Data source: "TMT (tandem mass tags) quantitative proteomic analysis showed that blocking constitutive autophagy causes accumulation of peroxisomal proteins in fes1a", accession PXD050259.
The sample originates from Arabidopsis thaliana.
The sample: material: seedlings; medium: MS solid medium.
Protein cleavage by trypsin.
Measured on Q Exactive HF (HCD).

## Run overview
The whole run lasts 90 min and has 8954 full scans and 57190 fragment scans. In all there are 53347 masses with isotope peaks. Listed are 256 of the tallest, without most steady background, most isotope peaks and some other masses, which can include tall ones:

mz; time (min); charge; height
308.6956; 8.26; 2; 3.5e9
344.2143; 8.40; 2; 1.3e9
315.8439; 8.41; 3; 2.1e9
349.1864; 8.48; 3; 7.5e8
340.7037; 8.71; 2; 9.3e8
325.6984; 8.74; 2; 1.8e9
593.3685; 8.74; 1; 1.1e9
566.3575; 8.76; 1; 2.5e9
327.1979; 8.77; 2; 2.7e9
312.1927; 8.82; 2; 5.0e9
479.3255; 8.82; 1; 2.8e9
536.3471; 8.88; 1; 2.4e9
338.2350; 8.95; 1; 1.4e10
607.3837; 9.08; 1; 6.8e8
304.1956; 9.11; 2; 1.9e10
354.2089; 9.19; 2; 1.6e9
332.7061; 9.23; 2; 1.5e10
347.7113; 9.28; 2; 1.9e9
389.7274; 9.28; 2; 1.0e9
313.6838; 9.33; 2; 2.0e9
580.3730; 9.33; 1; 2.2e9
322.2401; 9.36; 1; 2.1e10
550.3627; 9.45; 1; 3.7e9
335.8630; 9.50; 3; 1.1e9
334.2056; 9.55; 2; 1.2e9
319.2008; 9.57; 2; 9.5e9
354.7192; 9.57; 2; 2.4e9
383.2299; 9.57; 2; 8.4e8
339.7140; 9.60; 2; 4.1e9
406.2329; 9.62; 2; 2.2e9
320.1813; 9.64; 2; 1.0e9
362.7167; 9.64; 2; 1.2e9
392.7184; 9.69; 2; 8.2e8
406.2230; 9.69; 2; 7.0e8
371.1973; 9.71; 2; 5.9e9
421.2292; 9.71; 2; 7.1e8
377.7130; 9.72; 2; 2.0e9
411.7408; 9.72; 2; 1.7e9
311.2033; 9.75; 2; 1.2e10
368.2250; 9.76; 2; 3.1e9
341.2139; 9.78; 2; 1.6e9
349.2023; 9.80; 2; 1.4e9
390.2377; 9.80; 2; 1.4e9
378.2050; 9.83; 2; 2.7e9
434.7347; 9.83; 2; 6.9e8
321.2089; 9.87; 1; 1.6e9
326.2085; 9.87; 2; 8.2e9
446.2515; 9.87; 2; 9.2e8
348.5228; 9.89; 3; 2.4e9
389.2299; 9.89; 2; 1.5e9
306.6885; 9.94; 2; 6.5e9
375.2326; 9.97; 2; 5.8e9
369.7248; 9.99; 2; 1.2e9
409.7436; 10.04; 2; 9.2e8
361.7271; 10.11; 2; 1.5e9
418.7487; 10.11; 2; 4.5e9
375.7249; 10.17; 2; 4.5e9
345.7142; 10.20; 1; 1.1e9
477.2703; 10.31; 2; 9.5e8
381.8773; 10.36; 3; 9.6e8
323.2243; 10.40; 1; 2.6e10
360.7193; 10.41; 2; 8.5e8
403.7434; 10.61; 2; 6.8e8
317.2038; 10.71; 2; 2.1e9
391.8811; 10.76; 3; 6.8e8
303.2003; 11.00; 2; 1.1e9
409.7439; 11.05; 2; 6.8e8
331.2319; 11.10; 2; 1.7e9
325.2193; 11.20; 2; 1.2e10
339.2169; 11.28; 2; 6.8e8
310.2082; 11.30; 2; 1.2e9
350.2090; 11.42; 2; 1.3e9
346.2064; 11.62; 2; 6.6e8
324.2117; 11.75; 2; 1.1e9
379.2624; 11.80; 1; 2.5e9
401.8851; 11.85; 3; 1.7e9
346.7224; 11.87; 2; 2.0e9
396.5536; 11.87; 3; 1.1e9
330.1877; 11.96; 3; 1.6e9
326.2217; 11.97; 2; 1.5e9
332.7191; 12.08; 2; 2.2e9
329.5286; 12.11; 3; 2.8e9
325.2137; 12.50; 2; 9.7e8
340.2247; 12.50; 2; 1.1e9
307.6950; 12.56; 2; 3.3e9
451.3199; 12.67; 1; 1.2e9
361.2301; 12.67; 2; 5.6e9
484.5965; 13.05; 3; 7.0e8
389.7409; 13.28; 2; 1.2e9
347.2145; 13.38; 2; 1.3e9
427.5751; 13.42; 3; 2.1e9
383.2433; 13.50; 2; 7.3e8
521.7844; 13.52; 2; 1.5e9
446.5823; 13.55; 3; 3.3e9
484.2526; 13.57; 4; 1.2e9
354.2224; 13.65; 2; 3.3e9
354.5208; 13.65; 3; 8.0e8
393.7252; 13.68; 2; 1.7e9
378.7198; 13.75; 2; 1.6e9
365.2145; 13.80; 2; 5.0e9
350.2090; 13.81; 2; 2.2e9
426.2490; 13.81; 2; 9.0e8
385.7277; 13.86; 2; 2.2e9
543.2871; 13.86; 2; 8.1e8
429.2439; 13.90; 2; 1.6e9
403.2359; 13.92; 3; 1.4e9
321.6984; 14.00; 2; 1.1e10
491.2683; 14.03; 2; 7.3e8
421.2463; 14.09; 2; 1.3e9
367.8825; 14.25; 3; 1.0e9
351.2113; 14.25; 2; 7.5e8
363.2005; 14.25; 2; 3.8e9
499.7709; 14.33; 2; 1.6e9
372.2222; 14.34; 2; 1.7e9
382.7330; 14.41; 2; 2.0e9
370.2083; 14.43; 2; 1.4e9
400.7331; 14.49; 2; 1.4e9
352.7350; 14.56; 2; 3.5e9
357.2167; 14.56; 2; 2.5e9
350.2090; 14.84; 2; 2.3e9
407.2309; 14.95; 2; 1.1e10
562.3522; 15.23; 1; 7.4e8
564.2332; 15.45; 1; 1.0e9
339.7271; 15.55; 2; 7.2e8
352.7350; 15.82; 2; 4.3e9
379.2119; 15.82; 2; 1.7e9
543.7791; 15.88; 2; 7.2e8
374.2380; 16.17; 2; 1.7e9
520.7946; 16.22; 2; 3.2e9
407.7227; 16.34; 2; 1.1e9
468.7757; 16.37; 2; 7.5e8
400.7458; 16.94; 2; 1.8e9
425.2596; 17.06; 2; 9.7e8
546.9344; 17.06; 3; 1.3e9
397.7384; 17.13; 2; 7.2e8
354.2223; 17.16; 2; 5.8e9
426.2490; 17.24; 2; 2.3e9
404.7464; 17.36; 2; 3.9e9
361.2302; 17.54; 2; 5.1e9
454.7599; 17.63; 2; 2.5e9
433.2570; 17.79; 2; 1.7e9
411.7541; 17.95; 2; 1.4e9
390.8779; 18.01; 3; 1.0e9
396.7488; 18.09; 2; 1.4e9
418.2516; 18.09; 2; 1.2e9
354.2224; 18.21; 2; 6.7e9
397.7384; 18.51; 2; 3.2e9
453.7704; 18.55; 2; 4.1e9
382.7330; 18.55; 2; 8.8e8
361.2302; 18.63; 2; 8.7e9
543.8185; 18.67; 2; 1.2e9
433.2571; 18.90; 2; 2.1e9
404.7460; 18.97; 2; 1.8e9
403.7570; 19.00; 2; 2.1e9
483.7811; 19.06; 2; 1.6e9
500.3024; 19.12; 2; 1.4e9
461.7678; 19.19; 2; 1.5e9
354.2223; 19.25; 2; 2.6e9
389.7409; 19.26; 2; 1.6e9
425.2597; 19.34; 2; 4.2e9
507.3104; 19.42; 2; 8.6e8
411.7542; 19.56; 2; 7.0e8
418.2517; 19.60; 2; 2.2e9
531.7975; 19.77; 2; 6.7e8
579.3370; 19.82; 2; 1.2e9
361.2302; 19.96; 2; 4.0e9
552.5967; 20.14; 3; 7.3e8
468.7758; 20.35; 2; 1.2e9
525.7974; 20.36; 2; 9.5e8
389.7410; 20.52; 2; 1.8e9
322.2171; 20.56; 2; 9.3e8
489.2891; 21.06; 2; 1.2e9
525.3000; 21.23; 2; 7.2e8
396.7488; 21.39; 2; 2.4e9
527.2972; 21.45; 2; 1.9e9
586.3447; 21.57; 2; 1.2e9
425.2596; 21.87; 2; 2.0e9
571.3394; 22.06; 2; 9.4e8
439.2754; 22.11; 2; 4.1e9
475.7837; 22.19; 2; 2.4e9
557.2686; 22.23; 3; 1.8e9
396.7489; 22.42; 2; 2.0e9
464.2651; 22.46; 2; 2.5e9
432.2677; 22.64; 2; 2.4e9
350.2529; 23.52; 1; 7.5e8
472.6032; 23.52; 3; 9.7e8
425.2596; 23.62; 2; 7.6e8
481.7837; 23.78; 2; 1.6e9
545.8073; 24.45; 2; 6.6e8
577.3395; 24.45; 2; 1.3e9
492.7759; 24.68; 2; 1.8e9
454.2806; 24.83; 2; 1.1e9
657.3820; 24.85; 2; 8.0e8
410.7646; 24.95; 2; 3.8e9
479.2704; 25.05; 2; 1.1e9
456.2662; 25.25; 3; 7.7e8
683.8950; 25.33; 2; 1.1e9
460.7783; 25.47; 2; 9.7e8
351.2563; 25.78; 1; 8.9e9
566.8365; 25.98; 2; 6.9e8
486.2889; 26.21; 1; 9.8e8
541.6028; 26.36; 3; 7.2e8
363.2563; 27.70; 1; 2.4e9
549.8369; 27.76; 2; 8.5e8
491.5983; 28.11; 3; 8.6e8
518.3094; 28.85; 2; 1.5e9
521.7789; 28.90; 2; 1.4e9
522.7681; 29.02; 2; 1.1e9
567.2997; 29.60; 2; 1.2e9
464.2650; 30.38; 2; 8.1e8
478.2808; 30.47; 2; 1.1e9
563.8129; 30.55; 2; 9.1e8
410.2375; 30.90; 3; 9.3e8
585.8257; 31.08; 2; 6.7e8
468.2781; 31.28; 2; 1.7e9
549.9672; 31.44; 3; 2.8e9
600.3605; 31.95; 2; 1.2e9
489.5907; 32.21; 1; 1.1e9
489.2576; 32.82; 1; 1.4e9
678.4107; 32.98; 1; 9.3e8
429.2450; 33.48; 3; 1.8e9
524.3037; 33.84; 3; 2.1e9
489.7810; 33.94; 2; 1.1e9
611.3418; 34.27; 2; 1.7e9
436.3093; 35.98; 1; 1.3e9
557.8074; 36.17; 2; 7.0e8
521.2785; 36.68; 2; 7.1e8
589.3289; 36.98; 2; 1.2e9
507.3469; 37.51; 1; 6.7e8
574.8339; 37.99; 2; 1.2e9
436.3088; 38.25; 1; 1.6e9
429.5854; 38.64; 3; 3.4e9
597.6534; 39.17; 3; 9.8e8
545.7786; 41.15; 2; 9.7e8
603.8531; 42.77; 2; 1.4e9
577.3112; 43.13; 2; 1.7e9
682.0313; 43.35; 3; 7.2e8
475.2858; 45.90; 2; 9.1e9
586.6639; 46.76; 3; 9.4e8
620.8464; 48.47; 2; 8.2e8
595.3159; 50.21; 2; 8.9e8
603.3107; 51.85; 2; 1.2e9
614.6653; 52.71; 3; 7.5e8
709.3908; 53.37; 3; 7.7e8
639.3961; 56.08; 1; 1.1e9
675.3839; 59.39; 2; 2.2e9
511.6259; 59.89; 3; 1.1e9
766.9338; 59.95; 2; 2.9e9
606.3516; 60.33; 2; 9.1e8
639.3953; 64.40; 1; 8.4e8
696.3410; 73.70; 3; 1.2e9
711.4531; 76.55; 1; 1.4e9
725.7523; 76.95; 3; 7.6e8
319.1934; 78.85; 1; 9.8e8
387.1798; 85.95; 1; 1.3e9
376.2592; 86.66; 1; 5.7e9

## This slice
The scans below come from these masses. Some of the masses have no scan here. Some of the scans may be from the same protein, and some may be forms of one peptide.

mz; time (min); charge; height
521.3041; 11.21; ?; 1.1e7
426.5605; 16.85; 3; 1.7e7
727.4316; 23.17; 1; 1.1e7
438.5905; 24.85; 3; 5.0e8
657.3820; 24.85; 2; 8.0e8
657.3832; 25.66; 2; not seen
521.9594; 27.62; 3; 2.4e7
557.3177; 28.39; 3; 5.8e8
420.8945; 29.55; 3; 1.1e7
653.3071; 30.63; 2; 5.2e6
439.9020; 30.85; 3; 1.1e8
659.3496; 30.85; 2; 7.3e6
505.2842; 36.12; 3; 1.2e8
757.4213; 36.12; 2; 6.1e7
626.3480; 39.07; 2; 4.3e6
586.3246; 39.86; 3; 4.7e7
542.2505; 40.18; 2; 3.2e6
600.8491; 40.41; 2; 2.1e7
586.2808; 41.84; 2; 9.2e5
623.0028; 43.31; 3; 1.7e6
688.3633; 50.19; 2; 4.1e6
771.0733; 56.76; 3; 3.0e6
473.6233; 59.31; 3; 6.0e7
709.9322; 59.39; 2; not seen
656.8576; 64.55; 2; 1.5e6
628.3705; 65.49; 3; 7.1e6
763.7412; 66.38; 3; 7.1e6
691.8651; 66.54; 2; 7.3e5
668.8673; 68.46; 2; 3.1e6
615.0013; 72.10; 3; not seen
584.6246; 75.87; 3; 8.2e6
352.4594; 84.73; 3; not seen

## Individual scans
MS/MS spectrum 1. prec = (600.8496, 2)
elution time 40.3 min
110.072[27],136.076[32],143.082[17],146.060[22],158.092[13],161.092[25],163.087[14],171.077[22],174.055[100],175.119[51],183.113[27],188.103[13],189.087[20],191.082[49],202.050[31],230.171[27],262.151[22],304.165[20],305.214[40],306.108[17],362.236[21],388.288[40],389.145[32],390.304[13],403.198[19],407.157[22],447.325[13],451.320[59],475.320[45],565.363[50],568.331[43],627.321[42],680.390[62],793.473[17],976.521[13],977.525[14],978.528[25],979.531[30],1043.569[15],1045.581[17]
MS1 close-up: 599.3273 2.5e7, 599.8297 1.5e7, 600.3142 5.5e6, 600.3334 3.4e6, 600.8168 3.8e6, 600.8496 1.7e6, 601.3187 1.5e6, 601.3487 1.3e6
Interpreted peaks:
ion	m/z
y1	175.119
b2	475.320
y1-NH3	158.092
a2	447.325
cleaved tag	305.214
Matches:
1) (+304.21)-VAPLPEDR: leaning, 65%
Protein: Large ribosomal subunit protein uL1c (AN1_LOCUS10774, A0A654F199), if the peptide is right

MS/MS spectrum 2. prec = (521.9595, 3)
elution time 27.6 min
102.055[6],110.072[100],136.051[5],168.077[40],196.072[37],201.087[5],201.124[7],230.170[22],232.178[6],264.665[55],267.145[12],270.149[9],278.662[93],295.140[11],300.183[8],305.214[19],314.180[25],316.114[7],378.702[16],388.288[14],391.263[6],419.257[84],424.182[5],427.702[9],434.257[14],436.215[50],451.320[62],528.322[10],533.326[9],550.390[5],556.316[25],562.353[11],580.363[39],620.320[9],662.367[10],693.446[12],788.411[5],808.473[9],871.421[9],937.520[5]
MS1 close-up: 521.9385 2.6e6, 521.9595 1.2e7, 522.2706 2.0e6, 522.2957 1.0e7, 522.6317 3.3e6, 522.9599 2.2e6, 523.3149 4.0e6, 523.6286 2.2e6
Interpreted peaks:
ion	m/z
y1	451.320
y2	580.363
y3	693.446
y4	808.473
y5	937.520
b1	419.257
b2	556.316
b2^2	278.662
b3^2	314.180
b4^2	378.702
b5	871.421
b5^2	436.215
y2-H2O	562.353
b2-NH3^2	270.149
b5-NH3^2	427.702
a1	391.263
a2	528.322
internal AE	201.087
internal AED	316.114
Imm-E	102.055
Imm-H	110.072
cleaved tag	305.214
Matches:
1) (+304.21)-NHAEDIEK(+304.21): confident, 99%
Protein: RNA polymerase II transcriptional coactivator KIWI (KIWI, O65154)

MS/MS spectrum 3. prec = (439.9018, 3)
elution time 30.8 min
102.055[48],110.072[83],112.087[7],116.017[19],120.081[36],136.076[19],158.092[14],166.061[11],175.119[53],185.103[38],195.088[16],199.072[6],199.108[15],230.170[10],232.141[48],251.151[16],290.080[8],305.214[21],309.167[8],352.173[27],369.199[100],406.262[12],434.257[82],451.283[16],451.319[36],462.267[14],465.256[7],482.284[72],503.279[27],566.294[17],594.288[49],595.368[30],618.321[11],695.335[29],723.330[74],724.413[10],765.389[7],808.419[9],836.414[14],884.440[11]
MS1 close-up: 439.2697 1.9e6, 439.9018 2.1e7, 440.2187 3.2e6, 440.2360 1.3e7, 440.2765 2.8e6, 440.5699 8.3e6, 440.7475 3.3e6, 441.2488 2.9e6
Interpreted peaks:
ion	m/z
y1	175.119
y2	232.141
y3	369.199
y3^2	185.103
y4	482.284
y5	595.368
y6	724.413
y7	884.440
b1	434.257
b2	594.288
b3	723.330
b4	836.414
y1-NH3	158.092
y3-NH3	352.173
y4-NH3	465.256
a1	406.262
a2	566.294
a3	695.335
a4	808.419
internal HG	195.088
internal IH	251.151
internal C(+57.02)E	290.080
Imm-E	102.055
Imm-H	110.072
Imm-R-NH3	112.087
cleaved tag	305.214
Matches:
1) (+304.21)-EC(+57.02)ELIHGR: confident, 99%
Protein: Chlorophyll a-b binding protein CP29.1, chloroplastic (LHCB4.1, Q07473) (or a close relative)

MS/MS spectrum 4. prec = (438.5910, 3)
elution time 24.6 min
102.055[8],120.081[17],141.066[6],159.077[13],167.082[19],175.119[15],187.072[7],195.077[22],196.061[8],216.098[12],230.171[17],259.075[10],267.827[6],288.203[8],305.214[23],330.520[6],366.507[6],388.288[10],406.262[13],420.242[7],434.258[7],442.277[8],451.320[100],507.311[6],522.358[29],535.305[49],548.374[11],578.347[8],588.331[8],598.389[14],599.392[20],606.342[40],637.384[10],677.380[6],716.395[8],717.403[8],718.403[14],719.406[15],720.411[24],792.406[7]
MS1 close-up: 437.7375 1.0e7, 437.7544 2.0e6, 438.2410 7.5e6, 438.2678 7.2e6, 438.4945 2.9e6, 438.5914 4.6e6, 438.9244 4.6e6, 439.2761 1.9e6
Interpreted peaks:
ion	m/z
y1	451.320
y2	522.358
y3	637.384
b1	406.262
b2	535.305
b3	606.342
b4	677.380
b5	792.406
b3-H2O	588.331
a2	507.311
a3	578.347
internal AD-CO	159.077
internal AD	187.072
Imm-E	102.055
cleaved tag	305.214
Matches:
1) (+304.21)-TEAADAK(+304.21): confident, 99%
Protein: Chlorophyll a-b binding protein CP29.1, chloroplastic (LHCB4.1, Q07473)

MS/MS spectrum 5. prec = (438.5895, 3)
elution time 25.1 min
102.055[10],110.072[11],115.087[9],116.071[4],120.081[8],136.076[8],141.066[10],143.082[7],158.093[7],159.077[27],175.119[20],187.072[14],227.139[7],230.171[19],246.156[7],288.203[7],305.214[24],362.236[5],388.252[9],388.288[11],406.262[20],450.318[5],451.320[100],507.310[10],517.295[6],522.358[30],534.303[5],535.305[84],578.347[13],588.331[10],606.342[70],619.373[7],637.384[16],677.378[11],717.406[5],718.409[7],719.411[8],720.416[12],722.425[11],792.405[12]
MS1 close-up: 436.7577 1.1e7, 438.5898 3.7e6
The same precursor as scan 4. Shared peaks include that scan's b1, b2, b3, b4, b5, y1, y2 and y3.
Interpreted peaks:
ion	m/z
y1	451.320
y2	522.358
y3	637.384
b1	406.262
b2	535.305
b3	606.342
b4	677.378
b5	792.405
y3-H2O	619.373
b2-H2O	517.295
b3-H2O	588.331
a2	507.310
a3	578.347
internal AA-CO	115.087
internal AA	143.082
internal AD-CO	159.077
internal AD	187.072
Imm-E	102.055
cleaved tag	305.214
Matches:
1) (+304.21)-TEAADAK(+304.21): confident, 99%
Protein: Chlorophyll a-b binding protein CP29.1, chloroplastic (LHCB4.1, Q07473)

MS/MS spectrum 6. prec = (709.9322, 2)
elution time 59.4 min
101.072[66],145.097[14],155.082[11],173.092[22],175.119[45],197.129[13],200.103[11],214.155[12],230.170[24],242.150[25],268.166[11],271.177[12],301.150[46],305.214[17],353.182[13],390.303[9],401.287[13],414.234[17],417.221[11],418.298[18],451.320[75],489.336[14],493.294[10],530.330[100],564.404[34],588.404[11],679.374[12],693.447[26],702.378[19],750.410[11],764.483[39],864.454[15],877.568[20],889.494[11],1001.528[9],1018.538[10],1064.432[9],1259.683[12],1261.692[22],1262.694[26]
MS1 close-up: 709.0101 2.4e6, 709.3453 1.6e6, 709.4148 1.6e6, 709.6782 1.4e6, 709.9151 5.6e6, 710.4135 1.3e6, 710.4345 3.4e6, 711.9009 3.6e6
Interpreted peaks:
ion	m/z
y1	451.320
y2	564.404
y3	693.447
y4	764.483
y5	877.568
b2	173.092
b3	301.150
b4	414.234
b2-H2O	155.082
a2	145.097
Imm-Q	101.072
cleaved tag	305.214
Matches:
1) TAQLQLAEIK(+304.21): confident, 99%
Protein: Chlorophyll a-b binding protein CP29.1, chloroplastic (LHCB4.1, Q07473)

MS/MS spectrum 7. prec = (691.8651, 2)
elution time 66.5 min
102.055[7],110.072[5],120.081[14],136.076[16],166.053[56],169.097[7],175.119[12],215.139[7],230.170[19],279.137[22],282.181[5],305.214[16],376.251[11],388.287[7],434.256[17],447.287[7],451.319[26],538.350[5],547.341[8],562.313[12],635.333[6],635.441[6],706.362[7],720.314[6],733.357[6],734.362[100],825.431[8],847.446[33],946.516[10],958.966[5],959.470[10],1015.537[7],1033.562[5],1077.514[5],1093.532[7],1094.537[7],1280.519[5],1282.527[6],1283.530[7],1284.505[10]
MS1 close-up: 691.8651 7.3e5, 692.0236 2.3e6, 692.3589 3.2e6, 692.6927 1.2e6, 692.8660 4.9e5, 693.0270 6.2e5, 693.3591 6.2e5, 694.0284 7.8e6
Interpreted peaks:
ion	m/z
y1	166.053
y2	279.137
b1	376.251
b2	447.287
b3	562.313
b5	734.362
b6	847.446
b7	946.516
y1-CH4SO	102.055
y2-CH4SO	215.139
b8-H2O	1015.537
cleaved tag	305.214
Matches:
1) (+304.21)-AADGDIVSAIM(+15.99): confident, 99%
Protein: Nascent polypeptide-associated complex subunit alpha-like protein 1 (At3g12390, Q9LHG9)

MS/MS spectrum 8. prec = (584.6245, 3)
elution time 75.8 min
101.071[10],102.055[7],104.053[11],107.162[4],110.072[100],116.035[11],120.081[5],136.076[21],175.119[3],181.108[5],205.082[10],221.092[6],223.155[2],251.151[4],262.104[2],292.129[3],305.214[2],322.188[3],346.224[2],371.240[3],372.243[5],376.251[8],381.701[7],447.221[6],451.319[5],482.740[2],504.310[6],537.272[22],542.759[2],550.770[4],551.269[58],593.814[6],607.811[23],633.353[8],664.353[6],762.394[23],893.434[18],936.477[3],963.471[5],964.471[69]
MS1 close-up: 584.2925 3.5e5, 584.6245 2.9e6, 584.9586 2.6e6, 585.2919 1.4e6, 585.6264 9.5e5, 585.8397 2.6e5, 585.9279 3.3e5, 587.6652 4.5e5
Interpreted peaks:
ion	m/z
y1	175.119
b1	376.251
b2	504.310
b3	633.353
b4	762.394
Imm-Q	101.071
Imm-E	102.055
cleaved tag	305.214
Matches:
1) (+304.21)-AQEEEWESRQR: leaning, 70%
Protein: F4N2.3 (Q9LQB4), if the peptide is right

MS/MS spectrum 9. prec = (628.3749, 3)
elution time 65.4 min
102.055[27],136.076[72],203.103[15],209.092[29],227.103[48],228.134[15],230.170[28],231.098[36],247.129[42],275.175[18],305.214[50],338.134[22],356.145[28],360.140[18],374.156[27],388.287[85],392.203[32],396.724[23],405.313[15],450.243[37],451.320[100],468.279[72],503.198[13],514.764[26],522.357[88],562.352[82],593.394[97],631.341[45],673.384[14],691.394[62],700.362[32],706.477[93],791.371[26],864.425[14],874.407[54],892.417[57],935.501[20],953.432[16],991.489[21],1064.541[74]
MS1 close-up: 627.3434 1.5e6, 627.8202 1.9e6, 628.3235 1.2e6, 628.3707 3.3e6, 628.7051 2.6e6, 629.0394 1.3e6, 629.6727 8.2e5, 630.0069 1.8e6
Interpreted peaks:
ion	m/z
y1	451.320
y2	522.357
y3	593.394
y4	706.477
b3	374.156
b4	503.198
b5	935.501
b6	1064.541
b2-H2O	227.103
b3-H2O	356.145
internal TEE	360.140
internal EEK(+304.21)-H2O	673.384
internal EEK(+304.21)	691.394
Imm-E	102.055
cleaved tag	305.214
Matches:
1) (+42.01)-TTEEK(+304.21)EILAAK(+304.21): fairly confident, 90%
Protein: Nascent polypeptide-associated complex subunit alpha-like protein 1 (At3g12390, Q9LHG9)

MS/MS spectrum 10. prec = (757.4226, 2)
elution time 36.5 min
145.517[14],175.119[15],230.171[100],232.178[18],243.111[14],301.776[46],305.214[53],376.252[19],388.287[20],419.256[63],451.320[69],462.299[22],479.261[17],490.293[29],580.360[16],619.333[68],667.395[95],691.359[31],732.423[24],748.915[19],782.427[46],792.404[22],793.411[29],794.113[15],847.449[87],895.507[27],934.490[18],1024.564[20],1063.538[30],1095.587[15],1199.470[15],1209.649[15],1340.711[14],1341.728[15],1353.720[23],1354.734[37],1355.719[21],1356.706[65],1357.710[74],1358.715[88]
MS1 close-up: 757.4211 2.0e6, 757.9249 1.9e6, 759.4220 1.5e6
Interpreted peaks:
ion	m/z
y1	451.320
y2	580.360
y3	667.395
y4	782.427
y5	895.507
y6	1024.564
y7	1095.587
b1	419.256
b2	490.293
b3	619.333
b4	732.423
b5	847.449
b6	934.490
b7	1063.538
a2	462.299
precursor-NH3^2	748.915
cleaved tag	305.214
Matches:
1) (+304.21)-NAELDSEK(+304.21): confident, 99%
Protein: Chlorophyll a-b binding protein CP29.1, chloroplastic (LHCB4.1, Q07473) (or a close relative)

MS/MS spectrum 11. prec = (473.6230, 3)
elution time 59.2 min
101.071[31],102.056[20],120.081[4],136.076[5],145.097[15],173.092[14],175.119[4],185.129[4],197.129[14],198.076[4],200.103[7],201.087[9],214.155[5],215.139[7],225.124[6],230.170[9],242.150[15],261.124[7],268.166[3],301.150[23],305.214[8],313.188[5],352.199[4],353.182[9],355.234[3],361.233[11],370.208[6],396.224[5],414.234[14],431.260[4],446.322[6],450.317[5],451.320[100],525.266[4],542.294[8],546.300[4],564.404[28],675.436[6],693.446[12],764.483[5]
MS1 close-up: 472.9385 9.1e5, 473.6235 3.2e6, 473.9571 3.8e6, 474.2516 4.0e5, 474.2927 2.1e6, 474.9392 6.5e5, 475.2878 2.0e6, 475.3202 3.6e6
Same neutral mass as scan 6, in a different charge state and at about the same time. The peaks in common include scan 6's b2, b3, b4, y1, y2, y3 and y4.
Interpreted peaks:
ion	m/z
y1	451.320
y2	564.404
y3	693.446
y4	764.483
b2	173.092
b3	301.150
b4	414.234
b5	542.294
y3-H2O	675.436
b4-H2O	396.224
b5-NH3	525.266
a2	145.097
internal LA	185.129
internal AQ	200.103
internal AE	201.087
internal QL-CO	214.155
internal QL	242.150
internal AQL	313.188
internal LQL	355.234
internal QLQ	370.208
Imm-Q	101.071
Imm-E	102.056
cleaved tag	305.214
Matches:
1) TAQLQLAEIK(+304.21): confident, 99%
Protein: Chlorophyll a-b binding protein CP29.1, chloroplastic (LHCB4.1, Q07473)

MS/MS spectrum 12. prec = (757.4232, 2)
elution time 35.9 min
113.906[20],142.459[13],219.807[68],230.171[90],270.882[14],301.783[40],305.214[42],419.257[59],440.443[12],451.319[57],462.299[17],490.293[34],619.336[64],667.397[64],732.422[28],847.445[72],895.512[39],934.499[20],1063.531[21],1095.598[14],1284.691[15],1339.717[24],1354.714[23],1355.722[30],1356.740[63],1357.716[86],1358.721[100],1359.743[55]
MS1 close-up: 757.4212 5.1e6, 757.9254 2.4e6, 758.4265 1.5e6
The same precursor as scan 10. Shared peaks include scan 10's b3, b4, b5, b7, y1, y3, y5 and y7.
Interpreted peaks:
ion	m/z
y1	451.319
y3	667.397
y5	895.512
y7	1095.598
b1	419.257
b2	490.293
b3	619.336
b4	732.422
b5	847.445
b7	1063.531
a2	462.299
cleaved tag	305.214
Matches:
1) (+304.21)-NAELDSEK(+304.21): confident, 99%
Protein: Chlorophyll a-b binding protein CP29.1, chloroplastic (LHCB4.1, Q07473) (or a close relative)

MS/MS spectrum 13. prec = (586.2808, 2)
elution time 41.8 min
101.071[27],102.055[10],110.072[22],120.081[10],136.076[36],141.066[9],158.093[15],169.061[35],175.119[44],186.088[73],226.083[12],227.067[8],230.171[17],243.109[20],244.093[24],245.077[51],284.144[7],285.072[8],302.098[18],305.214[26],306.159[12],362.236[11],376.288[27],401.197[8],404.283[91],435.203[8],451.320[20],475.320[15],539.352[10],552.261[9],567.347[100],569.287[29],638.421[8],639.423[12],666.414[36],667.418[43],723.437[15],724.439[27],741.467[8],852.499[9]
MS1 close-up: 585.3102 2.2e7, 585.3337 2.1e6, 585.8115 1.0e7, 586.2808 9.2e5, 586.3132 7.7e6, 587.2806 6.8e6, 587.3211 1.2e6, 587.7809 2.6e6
Interpreted peaks: no assignments
Matches: no reliable match

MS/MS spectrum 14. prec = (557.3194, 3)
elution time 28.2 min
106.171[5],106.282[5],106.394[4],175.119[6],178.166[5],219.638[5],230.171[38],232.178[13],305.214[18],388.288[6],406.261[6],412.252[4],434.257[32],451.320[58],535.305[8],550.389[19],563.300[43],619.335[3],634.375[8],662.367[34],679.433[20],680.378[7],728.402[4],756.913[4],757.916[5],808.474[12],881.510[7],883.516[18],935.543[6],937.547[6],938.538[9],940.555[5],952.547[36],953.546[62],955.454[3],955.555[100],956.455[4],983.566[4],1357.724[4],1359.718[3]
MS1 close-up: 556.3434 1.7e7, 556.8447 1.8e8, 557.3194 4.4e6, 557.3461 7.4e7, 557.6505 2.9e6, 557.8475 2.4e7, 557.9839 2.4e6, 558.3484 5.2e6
Interpreted peaks:
ion	m/z
y1	175.119
y4^2	412.252
y5	938.538
b3	619.335
cleaved tag	305.214
Matches:
1) (+304.21)-NAELDSEK(+304.21)R: tentative, 40%
Protein: Chlorophyll a-b binding protein CP29.1, chloroplastic (LHCB4.1, Q07473) (or a close relative), if the peptide is right

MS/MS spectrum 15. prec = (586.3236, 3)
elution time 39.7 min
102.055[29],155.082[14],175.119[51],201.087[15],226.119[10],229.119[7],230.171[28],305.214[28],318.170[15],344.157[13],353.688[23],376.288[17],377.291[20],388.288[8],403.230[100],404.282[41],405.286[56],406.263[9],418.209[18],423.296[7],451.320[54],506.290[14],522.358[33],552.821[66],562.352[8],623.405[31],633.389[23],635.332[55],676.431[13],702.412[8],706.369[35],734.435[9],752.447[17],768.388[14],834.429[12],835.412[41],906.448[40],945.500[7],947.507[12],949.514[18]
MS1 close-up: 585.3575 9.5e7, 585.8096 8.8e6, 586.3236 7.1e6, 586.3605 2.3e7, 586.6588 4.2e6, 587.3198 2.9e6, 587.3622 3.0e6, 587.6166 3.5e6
Interpreted peaks:
ion	m/z
y1	451.320
y2	522.358
y3	623.405
y4	752.447
b2	506.290
b3	635.332
b4	706.369
b5	835.412
b6	906.448
y4-H2O	734.435
y8-H2O^2	552.821
Imm-E	102.055
cleaved tag	305.214
Matches:
1) (+304.21)-SNEAEAVETAK(+304.21): confident, 99%
Protein: Ubiquitin-conjugating enzyme E2 36 (UBC36, Q9FZ48)

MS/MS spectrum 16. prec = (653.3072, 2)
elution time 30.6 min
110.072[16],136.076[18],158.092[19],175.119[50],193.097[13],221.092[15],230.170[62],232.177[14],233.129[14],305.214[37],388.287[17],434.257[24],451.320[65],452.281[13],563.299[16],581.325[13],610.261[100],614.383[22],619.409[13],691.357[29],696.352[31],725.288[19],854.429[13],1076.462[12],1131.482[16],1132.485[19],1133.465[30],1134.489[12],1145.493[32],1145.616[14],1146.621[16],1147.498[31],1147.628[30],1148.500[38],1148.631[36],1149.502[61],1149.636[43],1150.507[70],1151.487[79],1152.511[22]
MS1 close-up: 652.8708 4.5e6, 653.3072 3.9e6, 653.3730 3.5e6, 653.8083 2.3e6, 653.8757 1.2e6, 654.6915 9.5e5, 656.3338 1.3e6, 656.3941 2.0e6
Interpreted peaks:
ion	m/z
y1	175.119
y5	610.261
y6	725.288
b1	452.281
b2	581.325
b3	696.352
y1-NH3	158.092
cleaved tag	305.214
Matches:
1) (+304.21)-FEDC(+57.02)TSSR: confident, 98%
Protein: Probable pre-mRNA-splicing factor ATP-dependent RNA helicase DEAH3 (At2g47250, O22899)

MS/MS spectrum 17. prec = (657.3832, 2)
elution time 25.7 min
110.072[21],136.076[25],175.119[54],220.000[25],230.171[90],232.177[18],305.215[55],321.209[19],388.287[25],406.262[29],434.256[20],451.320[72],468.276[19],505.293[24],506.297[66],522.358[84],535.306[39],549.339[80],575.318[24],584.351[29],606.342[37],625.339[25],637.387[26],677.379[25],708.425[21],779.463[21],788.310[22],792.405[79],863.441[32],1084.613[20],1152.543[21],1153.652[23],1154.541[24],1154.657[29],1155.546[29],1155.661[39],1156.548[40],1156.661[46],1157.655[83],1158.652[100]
The same neutral mass as scan 4, at another charge. The peaks in common include scan 4's b1, b2, b3, b4, b5, y1, y2 and y3.
Interpreted peaks:
ion	m/z
y1	451.320
y2	522.358
y3	637.387
y4	708.425
y5	779.463
b1	406.262
b2	535.306
b3	606.342
b4	677.379
b5	792.405
b6	863.441
cleaved tag	305.215
Matches:
1) (+304.21)-TEAADAK(+304.21): confident, 99%
Protein: Chlorophyll a-b binding protein CP29.1, chloroplastic (LHCB4.1, Q07473)

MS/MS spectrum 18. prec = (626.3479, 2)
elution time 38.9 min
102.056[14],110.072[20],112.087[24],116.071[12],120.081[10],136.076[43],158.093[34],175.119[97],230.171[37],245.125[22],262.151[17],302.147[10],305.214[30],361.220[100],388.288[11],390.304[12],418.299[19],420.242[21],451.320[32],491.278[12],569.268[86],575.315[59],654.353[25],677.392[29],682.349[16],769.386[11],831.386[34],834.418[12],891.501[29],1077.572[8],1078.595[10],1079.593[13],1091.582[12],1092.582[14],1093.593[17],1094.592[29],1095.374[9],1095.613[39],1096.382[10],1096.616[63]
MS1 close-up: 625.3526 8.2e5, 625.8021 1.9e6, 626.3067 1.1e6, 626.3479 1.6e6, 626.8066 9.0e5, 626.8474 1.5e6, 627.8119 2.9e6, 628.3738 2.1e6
Interpreted peaks:
ion	m/z
y1	175.119
y2	262.151
y3	361.220
y5	575.315
b1	418.299
b8	1077.572
y1-NH3	158.093
y2-NH3	245.125
a1	390.304
Imm-R-NH3	112.087
cleaved tag	305.214
Matches:
1) (+304.21)-ISGDVDVSR: confident, 99%
Protein: Protein BRASSINOSTEROID INSENSITIVE 1 (BRI1, O22476)

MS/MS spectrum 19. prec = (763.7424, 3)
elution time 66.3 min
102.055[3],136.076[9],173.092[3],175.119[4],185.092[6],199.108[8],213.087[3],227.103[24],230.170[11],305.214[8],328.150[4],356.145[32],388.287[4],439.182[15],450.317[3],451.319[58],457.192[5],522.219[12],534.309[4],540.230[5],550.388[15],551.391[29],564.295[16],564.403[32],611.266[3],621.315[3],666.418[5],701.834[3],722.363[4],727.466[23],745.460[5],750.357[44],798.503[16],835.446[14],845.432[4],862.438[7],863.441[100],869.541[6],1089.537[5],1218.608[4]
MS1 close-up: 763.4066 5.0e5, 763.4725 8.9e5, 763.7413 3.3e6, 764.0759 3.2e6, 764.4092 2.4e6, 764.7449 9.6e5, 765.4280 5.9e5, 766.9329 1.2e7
Interpreted peaks:
ion	m/z
y1	451.319
y2	564.403
y3	727.466
y4	798.503
y5	869.541
b3	564.295
b4	621.315
b5	750.357
b6	863.441
b8	1089.537
b6-H2O	845.432
a5	722.363
a6	835.446
internal TA	173.092
internal PE-CO	199.108
internal PE	227.103
internal PEE	356.145
internal PEET	457.192
Imm-E	102.055
Imm-Y	136.076
cleaved tag	305.214
Matches:
1) (+304.21)-GSN(+0.98)GEIPEETTAAYLK(+304.21): fairly confident, 95%
Protein: Glycerophosphodiester phosphodiesterase GDPD5 (GDPD5, Q9C907)

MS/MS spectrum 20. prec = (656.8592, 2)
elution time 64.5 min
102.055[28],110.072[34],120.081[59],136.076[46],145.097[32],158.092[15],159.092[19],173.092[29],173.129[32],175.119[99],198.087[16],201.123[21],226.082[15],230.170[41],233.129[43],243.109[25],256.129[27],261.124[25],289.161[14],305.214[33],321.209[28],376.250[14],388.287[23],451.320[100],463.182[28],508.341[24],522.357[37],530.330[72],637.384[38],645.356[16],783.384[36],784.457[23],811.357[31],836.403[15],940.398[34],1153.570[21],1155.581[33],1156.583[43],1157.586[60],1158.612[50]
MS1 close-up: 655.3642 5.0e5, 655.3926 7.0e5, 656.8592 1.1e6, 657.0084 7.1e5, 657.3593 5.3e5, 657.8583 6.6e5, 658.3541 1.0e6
Interpreted peaks:
ion	m/z
y1	175.119
y4	530.330
y5	645.356
b1	376.250
b4	783.384
y1-NH3	158.092
Imm-E	102.055
Imm-Y	136.076
cleaved tag	305.214
Matches:
1) (+304.21)-AYEDLLER: confident, 99%
Protein: DNA-directed RNA polymerase subunit beta, putative (DUF630 and DUF632) (At4g35240, F4JMA6)

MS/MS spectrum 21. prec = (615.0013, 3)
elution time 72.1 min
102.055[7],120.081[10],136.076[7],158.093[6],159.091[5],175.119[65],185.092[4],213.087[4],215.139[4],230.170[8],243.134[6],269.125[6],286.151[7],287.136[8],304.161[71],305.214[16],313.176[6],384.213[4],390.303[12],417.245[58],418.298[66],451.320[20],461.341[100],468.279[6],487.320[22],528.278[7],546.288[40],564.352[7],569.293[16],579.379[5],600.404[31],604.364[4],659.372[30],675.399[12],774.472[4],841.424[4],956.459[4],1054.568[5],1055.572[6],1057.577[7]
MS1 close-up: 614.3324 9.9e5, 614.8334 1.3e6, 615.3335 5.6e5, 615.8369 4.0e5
Interpreted peaks:
ion	m/z
y1	175.119
y7	841.424
y8	956.459
b3	604.364
b4	675.399
b5	774.472
y1-NH3	158.093
Imm-E	102.055
cleaved tag	305.214
Matches:
1) (+304.21)-GLEAVLDTEHDAIR: fairly confident, 85%
Protein: Long-chain-alcohol oxidase FAO3 (FAO3, Q9LW56)

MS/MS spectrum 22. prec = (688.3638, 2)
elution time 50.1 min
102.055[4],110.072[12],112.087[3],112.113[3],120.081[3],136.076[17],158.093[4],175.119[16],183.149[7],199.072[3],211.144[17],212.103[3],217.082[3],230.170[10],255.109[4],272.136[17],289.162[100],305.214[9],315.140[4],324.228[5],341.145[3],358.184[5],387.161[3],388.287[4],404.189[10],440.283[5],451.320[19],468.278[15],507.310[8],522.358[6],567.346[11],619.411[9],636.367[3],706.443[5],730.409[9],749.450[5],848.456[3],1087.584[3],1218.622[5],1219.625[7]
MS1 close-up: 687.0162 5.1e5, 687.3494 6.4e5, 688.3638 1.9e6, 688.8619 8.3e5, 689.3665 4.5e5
Interpreted peaks:
ion	m/z
y1	175.119
y2	289.162
y3	404.189
b1	468.278
b2	567.346
b3	730.409
y1-NH3	158.093
y2-NH3	272.136
y3-NH3	387.161
a1	440.283
Imm-E	102.055
Imm-R-NH3	112.087
Imm-Y	136.076
cleaved tag	305.214
Matches:
1) (+304.21)-YVYIEN(+0.98)NR: confident, 99%
Protein: Leucine-rich repeat-containing N-terminal plant-type domain-containing protein (C24_LOCUS3299, A0A5S9WLJ4)

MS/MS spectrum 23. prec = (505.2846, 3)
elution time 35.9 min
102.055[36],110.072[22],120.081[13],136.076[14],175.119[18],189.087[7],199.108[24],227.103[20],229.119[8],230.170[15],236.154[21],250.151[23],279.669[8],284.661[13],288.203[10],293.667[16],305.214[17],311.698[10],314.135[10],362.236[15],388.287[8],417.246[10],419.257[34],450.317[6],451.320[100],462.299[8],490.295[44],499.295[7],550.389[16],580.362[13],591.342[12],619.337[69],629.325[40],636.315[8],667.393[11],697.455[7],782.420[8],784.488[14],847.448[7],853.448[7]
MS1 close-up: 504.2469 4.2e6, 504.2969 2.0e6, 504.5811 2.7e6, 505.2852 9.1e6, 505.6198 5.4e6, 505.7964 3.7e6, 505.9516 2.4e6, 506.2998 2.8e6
Same neutral mass as scan 12, in a different charge state and at about the same time. Shared peaks include scan 12's b1, b2, b3, b5, y1 and y3.
Interpreted peaks:
ion	m/z
y1	451.320
y2	580.362
y3	667.393
y4	782.420
b1	419.257
b2	490.295
b3	619.337
b5	847.448
a2	462.299
a3	591.342
internal LD	229.119
Imm-E	102.055
cleaved tag	305.214
Matches:
1) (+304.21)-NAELDSEK(+304.21): confident, 99%
Protein: Chlorophyll a-b binding protein CP29.1, chloroplastic (LHCB4.1, Q07473) (or a close relative)

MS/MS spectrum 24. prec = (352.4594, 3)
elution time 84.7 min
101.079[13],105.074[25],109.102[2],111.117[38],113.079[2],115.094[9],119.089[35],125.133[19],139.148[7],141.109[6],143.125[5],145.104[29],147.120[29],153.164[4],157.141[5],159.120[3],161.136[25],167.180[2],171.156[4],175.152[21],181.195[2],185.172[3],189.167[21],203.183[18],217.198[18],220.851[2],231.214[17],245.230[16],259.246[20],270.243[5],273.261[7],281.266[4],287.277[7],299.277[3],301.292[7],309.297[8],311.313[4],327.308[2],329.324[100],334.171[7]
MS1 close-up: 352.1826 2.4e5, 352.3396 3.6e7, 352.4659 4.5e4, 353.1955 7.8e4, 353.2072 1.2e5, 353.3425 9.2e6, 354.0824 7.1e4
Interpreted peaks: no assignments
Matches: unknown

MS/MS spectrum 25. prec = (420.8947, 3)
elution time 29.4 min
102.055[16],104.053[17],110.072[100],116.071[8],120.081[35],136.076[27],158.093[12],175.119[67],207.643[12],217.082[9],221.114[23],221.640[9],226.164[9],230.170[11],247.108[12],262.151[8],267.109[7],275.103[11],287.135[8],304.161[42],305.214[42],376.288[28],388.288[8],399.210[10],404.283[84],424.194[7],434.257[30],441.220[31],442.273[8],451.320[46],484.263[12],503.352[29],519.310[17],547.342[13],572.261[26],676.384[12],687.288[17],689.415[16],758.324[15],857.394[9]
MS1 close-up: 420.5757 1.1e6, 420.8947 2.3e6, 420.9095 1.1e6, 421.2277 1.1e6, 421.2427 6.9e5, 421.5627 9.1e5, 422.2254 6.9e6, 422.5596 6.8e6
Interpreted peaks:
ion	m/z
y1	175.119
y2	304.161
y3	441.220
y3^2	221.114
y4	572.261
y5	687.288
y6	758.324
y7	857.394
b1	404.283
b2	503.352
b4	689.415
y1-NH3	158.093
y2-NH3	287.135
y3-NH3	424.194
a1	376.288
internal HE	267.109
Imm-E	102.055
Imm-M	104.053
Imm-H	110.072
cleaved tag	305.214
Matches:
1) (+304.21)-VVADMHER: confident, 99%
Protein: Cytokinin riboside 5'-monophosphate phosphoribohydrolase LOG8 (LOG8, Q84MC2)

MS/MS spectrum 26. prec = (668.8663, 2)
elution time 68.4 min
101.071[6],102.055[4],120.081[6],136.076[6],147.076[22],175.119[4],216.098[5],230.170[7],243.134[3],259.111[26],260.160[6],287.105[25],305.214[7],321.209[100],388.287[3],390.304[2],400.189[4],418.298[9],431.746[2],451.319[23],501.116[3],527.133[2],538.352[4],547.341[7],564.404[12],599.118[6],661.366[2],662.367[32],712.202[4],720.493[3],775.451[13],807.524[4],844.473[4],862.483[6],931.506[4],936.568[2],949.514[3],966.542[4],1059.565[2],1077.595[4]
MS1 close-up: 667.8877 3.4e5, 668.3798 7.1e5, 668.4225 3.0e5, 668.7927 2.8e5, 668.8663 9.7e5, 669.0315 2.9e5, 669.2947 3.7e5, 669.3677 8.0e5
Interpreted peaks:
ion	m/z
y1	147.076
y2	260.160
b1	418.298
b2	547.341
b3	662.367
b4	775.451
b5	862.483
b6	949.514
y2-NH3	243.134
b5-H2O	844.473
b6-H2O	931.506
b7-H2O	1059.565
a1	390.304
Imm-Q	101.071
Imm-E	102.055
cleaved tag	305.214
Matches:
1) (+304.21)-IEDLSSQLQ: leaning, 70%
2) (+304.21)-IEDLSSQIQ: doubtful, 30%
I/L variants: identical fragment masses.
Protein: Nascent polypeptide-associated complex subunit alpha-like protein 1 (At3g12390, Q9LHG9) (or a close relative)

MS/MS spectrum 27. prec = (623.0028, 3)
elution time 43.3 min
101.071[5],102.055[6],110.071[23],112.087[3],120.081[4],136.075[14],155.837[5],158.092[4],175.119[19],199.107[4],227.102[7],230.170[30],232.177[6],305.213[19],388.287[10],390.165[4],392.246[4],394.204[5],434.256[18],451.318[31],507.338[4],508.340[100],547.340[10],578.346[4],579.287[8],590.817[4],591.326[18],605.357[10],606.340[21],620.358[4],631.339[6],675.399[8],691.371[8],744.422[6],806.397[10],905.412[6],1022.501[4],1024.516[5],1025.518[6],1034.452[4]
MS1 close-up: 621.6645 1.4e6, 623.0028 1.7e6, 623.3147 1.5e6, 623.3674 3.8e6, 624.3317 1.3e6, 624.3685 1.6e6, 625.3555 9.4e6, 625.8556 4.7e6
Interpreted peaks:
ion	m/z
y1	175.119
y6	691.371
y7	806.397
b1	434.256
b2	547.340
b3	675.399
y1-NH3	158.092
Imm-Q	101.071
Imm-E	102.055
Imm-R-NH3	112.087
cleaved tag	305.213
Matches:
1) (+304.21)-EIQAGSGIDSQSTIR with an M+1 precursor: fairly confident, 90%
Protein: Protein BRASSINOSTEROID INSENSITIVE 1 (BRI1, O22476)

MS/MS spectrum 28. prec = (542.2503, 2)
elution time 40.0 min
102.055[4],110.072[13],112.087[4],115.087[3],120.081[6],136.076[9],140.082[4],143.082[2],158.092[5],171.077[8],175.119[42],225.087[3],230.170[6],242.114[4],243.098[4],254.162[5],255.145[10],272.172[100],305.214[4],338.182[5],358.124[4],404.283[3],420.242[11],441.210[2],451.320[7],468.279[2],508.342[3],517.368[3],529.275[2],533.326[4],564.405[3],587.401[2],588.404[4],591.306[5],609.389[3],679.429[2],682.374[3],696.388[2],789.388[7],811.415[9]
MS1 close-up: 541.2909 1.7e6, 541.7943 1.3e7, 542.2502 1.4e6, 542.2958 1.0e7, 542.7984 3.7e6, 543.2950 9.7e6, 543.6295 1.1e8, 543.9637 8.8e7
Interpreted peaks: no assignments
Matches: unidentified

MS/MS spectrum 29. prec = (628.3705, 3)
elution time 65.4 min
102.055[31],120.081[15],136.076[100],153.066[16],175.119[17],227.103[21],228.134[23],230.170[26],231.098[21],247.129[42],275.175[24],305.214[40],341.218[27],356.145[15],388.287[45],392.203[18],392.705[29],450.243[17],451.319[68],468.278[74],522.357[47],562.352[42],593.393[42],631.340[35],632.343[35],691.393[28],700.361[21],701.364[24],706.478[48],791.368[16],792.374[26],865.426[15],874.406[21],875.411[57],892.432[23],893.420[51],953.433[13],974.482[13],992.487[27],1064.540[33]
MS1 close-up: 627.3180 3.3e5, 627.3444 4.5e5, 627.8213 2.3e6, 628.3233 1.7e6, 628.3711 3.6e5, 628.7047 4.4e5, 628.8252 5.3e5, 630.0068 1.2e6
The same precursor as scan 9 and at about the same time. Shared peaks include scan 9's b6, y1, y2, y3 and y4.
Interpreted peaks:
ion	m/z
y1	451.319
y2	522.357
y3	593.393
y4	706.478
b6	1064.540
b2-H2O	227.103
b3-H2O	356.145
internal EEK(+304.21)	691.393
Imm-E	102.055
cleaved tag	305.214
Matches:
1) (+42.01)-TTEEK(+304.21)EILAAK(+304.21): confident, 99%
Protein: Nascent polypeptide-associated complex subunit alpha-like protein 1 (At3g12390, Q9LHG9)

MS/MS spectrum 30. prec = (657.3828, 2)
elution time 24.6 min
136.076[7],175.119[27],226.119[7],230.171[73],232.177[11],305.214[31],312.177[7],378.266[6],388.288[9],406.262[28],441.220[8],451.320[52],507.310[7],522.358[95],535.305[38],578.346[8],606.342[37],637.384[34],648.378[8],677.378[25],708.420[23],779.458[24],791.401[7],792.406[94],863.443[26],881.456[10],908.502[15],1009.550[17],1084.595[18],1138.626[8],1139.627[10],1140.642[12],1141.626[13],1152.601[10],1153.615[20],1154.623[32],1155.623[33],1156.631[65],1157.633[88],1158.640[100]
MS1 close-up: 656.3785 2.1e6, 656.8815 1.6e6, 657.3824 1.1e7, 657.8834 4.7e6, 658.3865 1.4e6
Same neutral mass as scan 4, in a different charge state and at about the same time. Recurring here: scan 4's b1, b2, b3, b4, b5, y1, y2 and y3.
Interpreted peaks:
ion	m/z
y1	451.320
y2	522.358
y3	637.384
y4	708.420
y5	779.458
y6	908.502
b1	406.262
b2	535.305
b3	606.342
b4	677.378
b5	792.406
b6	863.443
a1	378.266
a2	507.310
a3	578.346
precursor-H2O^2	648.378
cleaved tag	305.214
Matches:
1) (+304.21)-TEAADAK(+304.21): confident, 99%
Protein: Chlorophyll a-b binding protein CP29.1, chloroplastic (LHCB4.1, Q07473)

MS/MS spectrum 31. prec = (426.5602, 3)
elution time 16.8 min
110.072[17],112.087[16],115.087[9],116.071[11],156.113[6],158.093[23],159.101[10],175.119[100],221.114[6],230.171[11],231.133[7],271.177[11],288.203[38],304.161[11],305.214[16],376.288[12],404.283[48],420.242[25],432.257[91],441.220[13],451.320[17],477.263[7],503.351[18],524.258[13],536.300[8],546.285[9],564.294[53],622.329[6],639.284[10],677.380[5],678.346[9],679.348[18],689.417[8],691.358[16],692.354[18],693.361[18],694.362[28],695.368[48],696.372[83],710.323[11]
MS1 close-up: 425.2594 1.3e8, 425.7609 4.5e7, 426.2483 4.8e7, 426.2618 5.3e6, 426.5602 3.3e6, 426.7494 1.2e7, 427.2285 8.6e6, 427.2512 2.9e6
Interpreted peaks:
ion	m/z
y1	175.119
y2	304.161
y3	441.220
y3^2	221.114
b1	404.283
b2	503.351
b4	689.417
y1-NH3	158.093
y4-CH4SO	524.258
y5-CH4SO	639.284
y6-CH4SO	710.323
a1	376.288
Imm-H	110.072
Imm-R-NH3	112.087
cleaved tag	305.214
Matches:
1) (+304.21)-VVADM(+15.99)HER with an M+1 precursor: confident, 99%
Protein: Cytokinin riboside 5'-monophosphate phosphoribohydrolase LOG8 (LOG8, Q84MC2)

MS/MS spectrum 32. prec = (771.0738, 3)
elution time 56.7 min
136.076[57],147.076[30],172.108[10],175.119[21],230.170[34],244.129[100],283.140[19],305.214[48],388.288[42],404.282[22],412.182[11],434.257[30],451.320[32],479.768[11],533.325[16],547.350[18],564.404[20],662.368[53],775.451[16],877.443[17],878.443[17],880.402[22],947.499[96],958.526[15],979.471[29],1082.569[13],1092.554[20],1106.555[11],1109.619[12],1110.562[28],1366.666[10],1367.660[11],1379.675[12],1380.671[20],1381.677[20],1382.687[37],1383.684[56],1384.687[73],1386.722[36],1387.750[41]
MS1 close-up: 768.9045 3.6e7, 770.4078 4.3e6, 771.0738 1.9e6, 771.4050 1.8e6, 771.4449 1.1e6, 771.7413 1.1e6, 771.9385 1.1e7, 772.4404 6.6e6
Interpreted peaks:
ion	m/z
y1	147.076
y2	244.129
b1	404.282
b2	533.325
b3	662.368
b4	775.451
b6	947.499
b7	1110.562
b7-H2O	1092.554
a7	1082.569
internal PGQ	283.140
internal PGQE	412.182
internal PGQENK(+304.21)	958.526
Imm-Y	136.076
cleaved tag	305.214
Matches:
1) (+304.21)-VEELGDYPGQENK(+304.21)PQ: confident, 99%
Protein: Cytokinin riboside 5'-monophosphate phosphoribohydrolase LOG8 (LOG8, Q84MC2)

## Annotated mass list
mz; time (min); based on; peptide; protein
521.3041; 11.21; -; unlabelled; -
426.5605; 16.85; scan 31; (+304.21)-VVADM(+15.99)HER with an M+1 precursor; LOG8
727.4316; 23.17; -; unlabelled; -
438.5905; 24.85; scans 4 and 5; (+304.21)-TEAADAK(+304.21); LHCB4.1
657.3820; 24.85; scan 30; (+304.21)-TEAADAK(+304.21); LHCB4.1
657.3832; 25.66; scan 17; (+304.21)-TEAADAK(+304.21); LHCB4.1
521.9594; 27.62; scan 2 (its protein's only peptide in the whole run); (+304.21)-NHAEDIEK(+304.21); KIWI (rests on one peptide)
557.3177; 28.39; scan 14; (+304.21)-NAELDSEK(+304.21)R (only a guess); LHCB4.1 (or a close relative), if the peptide is right
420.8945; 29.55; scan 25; (+304.21)-VVADMHER; LOG8
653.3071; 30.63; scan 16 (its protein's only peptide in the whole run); (+304.21)-FEDC(+57.02)TSSR; At2g47250 (rests on one peptide)
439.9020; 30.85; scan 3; (+304.21)-EC(+57.02)ELIHGR; LHCB4.1 (or a close relative)
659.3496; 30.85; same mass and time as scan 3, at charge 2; (+304.21)-EC(+57.02)ELIHGR; LHCB4.1 (or a close relative)
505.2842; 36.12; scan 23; (+304.21)-NAELDSEK(+304.21); LHCB4.1 (or a close relative)
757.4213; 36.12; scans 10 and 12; (+304.21)-NAELDSEK(+304.21); LHCB4.1 (or a close relative)
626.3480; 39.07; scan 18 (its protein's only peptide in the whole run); (+304.21)-ISGDVDVSR; BRI1 (rests on one peptide)
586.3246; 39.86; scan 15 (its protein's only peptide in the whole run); (+304.21)-SNEAEAVETAK(+304.21); UBC36 (rests on one peptide)
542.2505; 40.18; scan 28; unlabelled; -
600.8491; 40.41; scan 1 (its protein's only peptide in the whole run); (+304.21)-VAPLPEDR (uncertain); Large ribosomal subunit protein uL1c (A0A654F199), if the peptide is right (rests on one peptide)
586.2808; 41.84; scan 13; unlabelled; -
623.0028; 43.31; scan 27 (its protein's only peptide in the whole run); (+304.21)-EIQAGSGIDSQSTIR with an M+1 precursor; BRI1 (rests on one peptide)
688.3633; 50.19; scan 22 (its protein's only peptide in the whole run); (+304.21)-YVYIEN(+0.98)NR; Leucine-rich repeat-containing N-terminal plant-type domain-containing protein (A0A5S9WLJ4) (rests on one peptide)
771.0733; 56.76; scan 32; (+304.21)-VEELGDYPGQENK(+304.21)PQ; LOG8
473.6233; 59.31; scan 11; TAQLQLAEIK(+304.21); LHCB4.1
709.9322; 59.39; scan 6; TAQLQLAEIK(+304.21); LHCB4.1
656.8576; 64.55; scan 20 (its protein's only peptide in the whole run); (+304.21)-AYEDLLER; DNA-directed RNA polymerase subunit beta, putative (DUF630 and DUF632) (F4JMA6) (rests on one peptide)
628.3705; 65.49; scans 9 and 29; (+42.01)-TTEEK(+304.21)EILAAK(+304.21); At3g12390
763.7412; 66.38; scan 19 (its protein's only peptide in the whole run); (+304.21)-GSN(+0.98)GEIPEETTAAYLK(+304.21); GDPD5 (rests on one peptide)
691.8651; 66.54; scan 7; (+304.21)-AADGDIVSAIM(+15.99); At3g12390
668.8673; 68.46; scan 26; (+304.21)-IEDLSSQLQ (I or L uncertain); At3g12390 (or a close relative)
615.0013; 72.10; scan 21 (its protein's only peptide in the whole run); (+304.21)-GLEAVLDTEHDAIR; FAO3 (rests on one peptide)
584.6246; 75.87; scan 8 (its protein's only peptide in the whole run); (+304.21)-AQEEEWESRQR (uncertain); F4N2.3 (Q9LQB4), if the peptide is right (rests on one peptide)
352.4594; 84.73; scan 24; unlabelled; -

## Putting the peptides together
- Scans 3, 4, 5, 6, 10, 11, 12, 17, 23 and 30: 4 peptides of Chlorophyll a-b binding protein CP29.1, chloroplastic (LHCB4.1, Q07473). These scans cover residues 114-120, 138-145, 207-214 and 235-244 of its 290 residues. 2 of the peptides could also come from a close relative. Scan 14 may belong here too.
- Scans 7, 9, 26 and 29: 3 peptides of Nascent polypeptide-associated complex subunit alpha-like protein 1 (At3g12390, Q9LHG9). These scans cover residues 2-12, 118-126 and 189-199 of its 203 residues. 1 of the peptides could also come from a close relative.
- Scans 18 and 27: 2 peptides of Protein BRASSINOSTEROID INSENSITIVE 1 (BRI1, O22476). These scans cover residues 212-220 and 1157-1171 of its 1196 residues.
- Scans 25, 31 and 32: 2 peptides of Cytokinin riboside 5'-monophosphate phosphoribohydrolase LOG8 (LOG8, Q84MC2). These scans cover residues 91-98 and 202-216 of its 216 residues.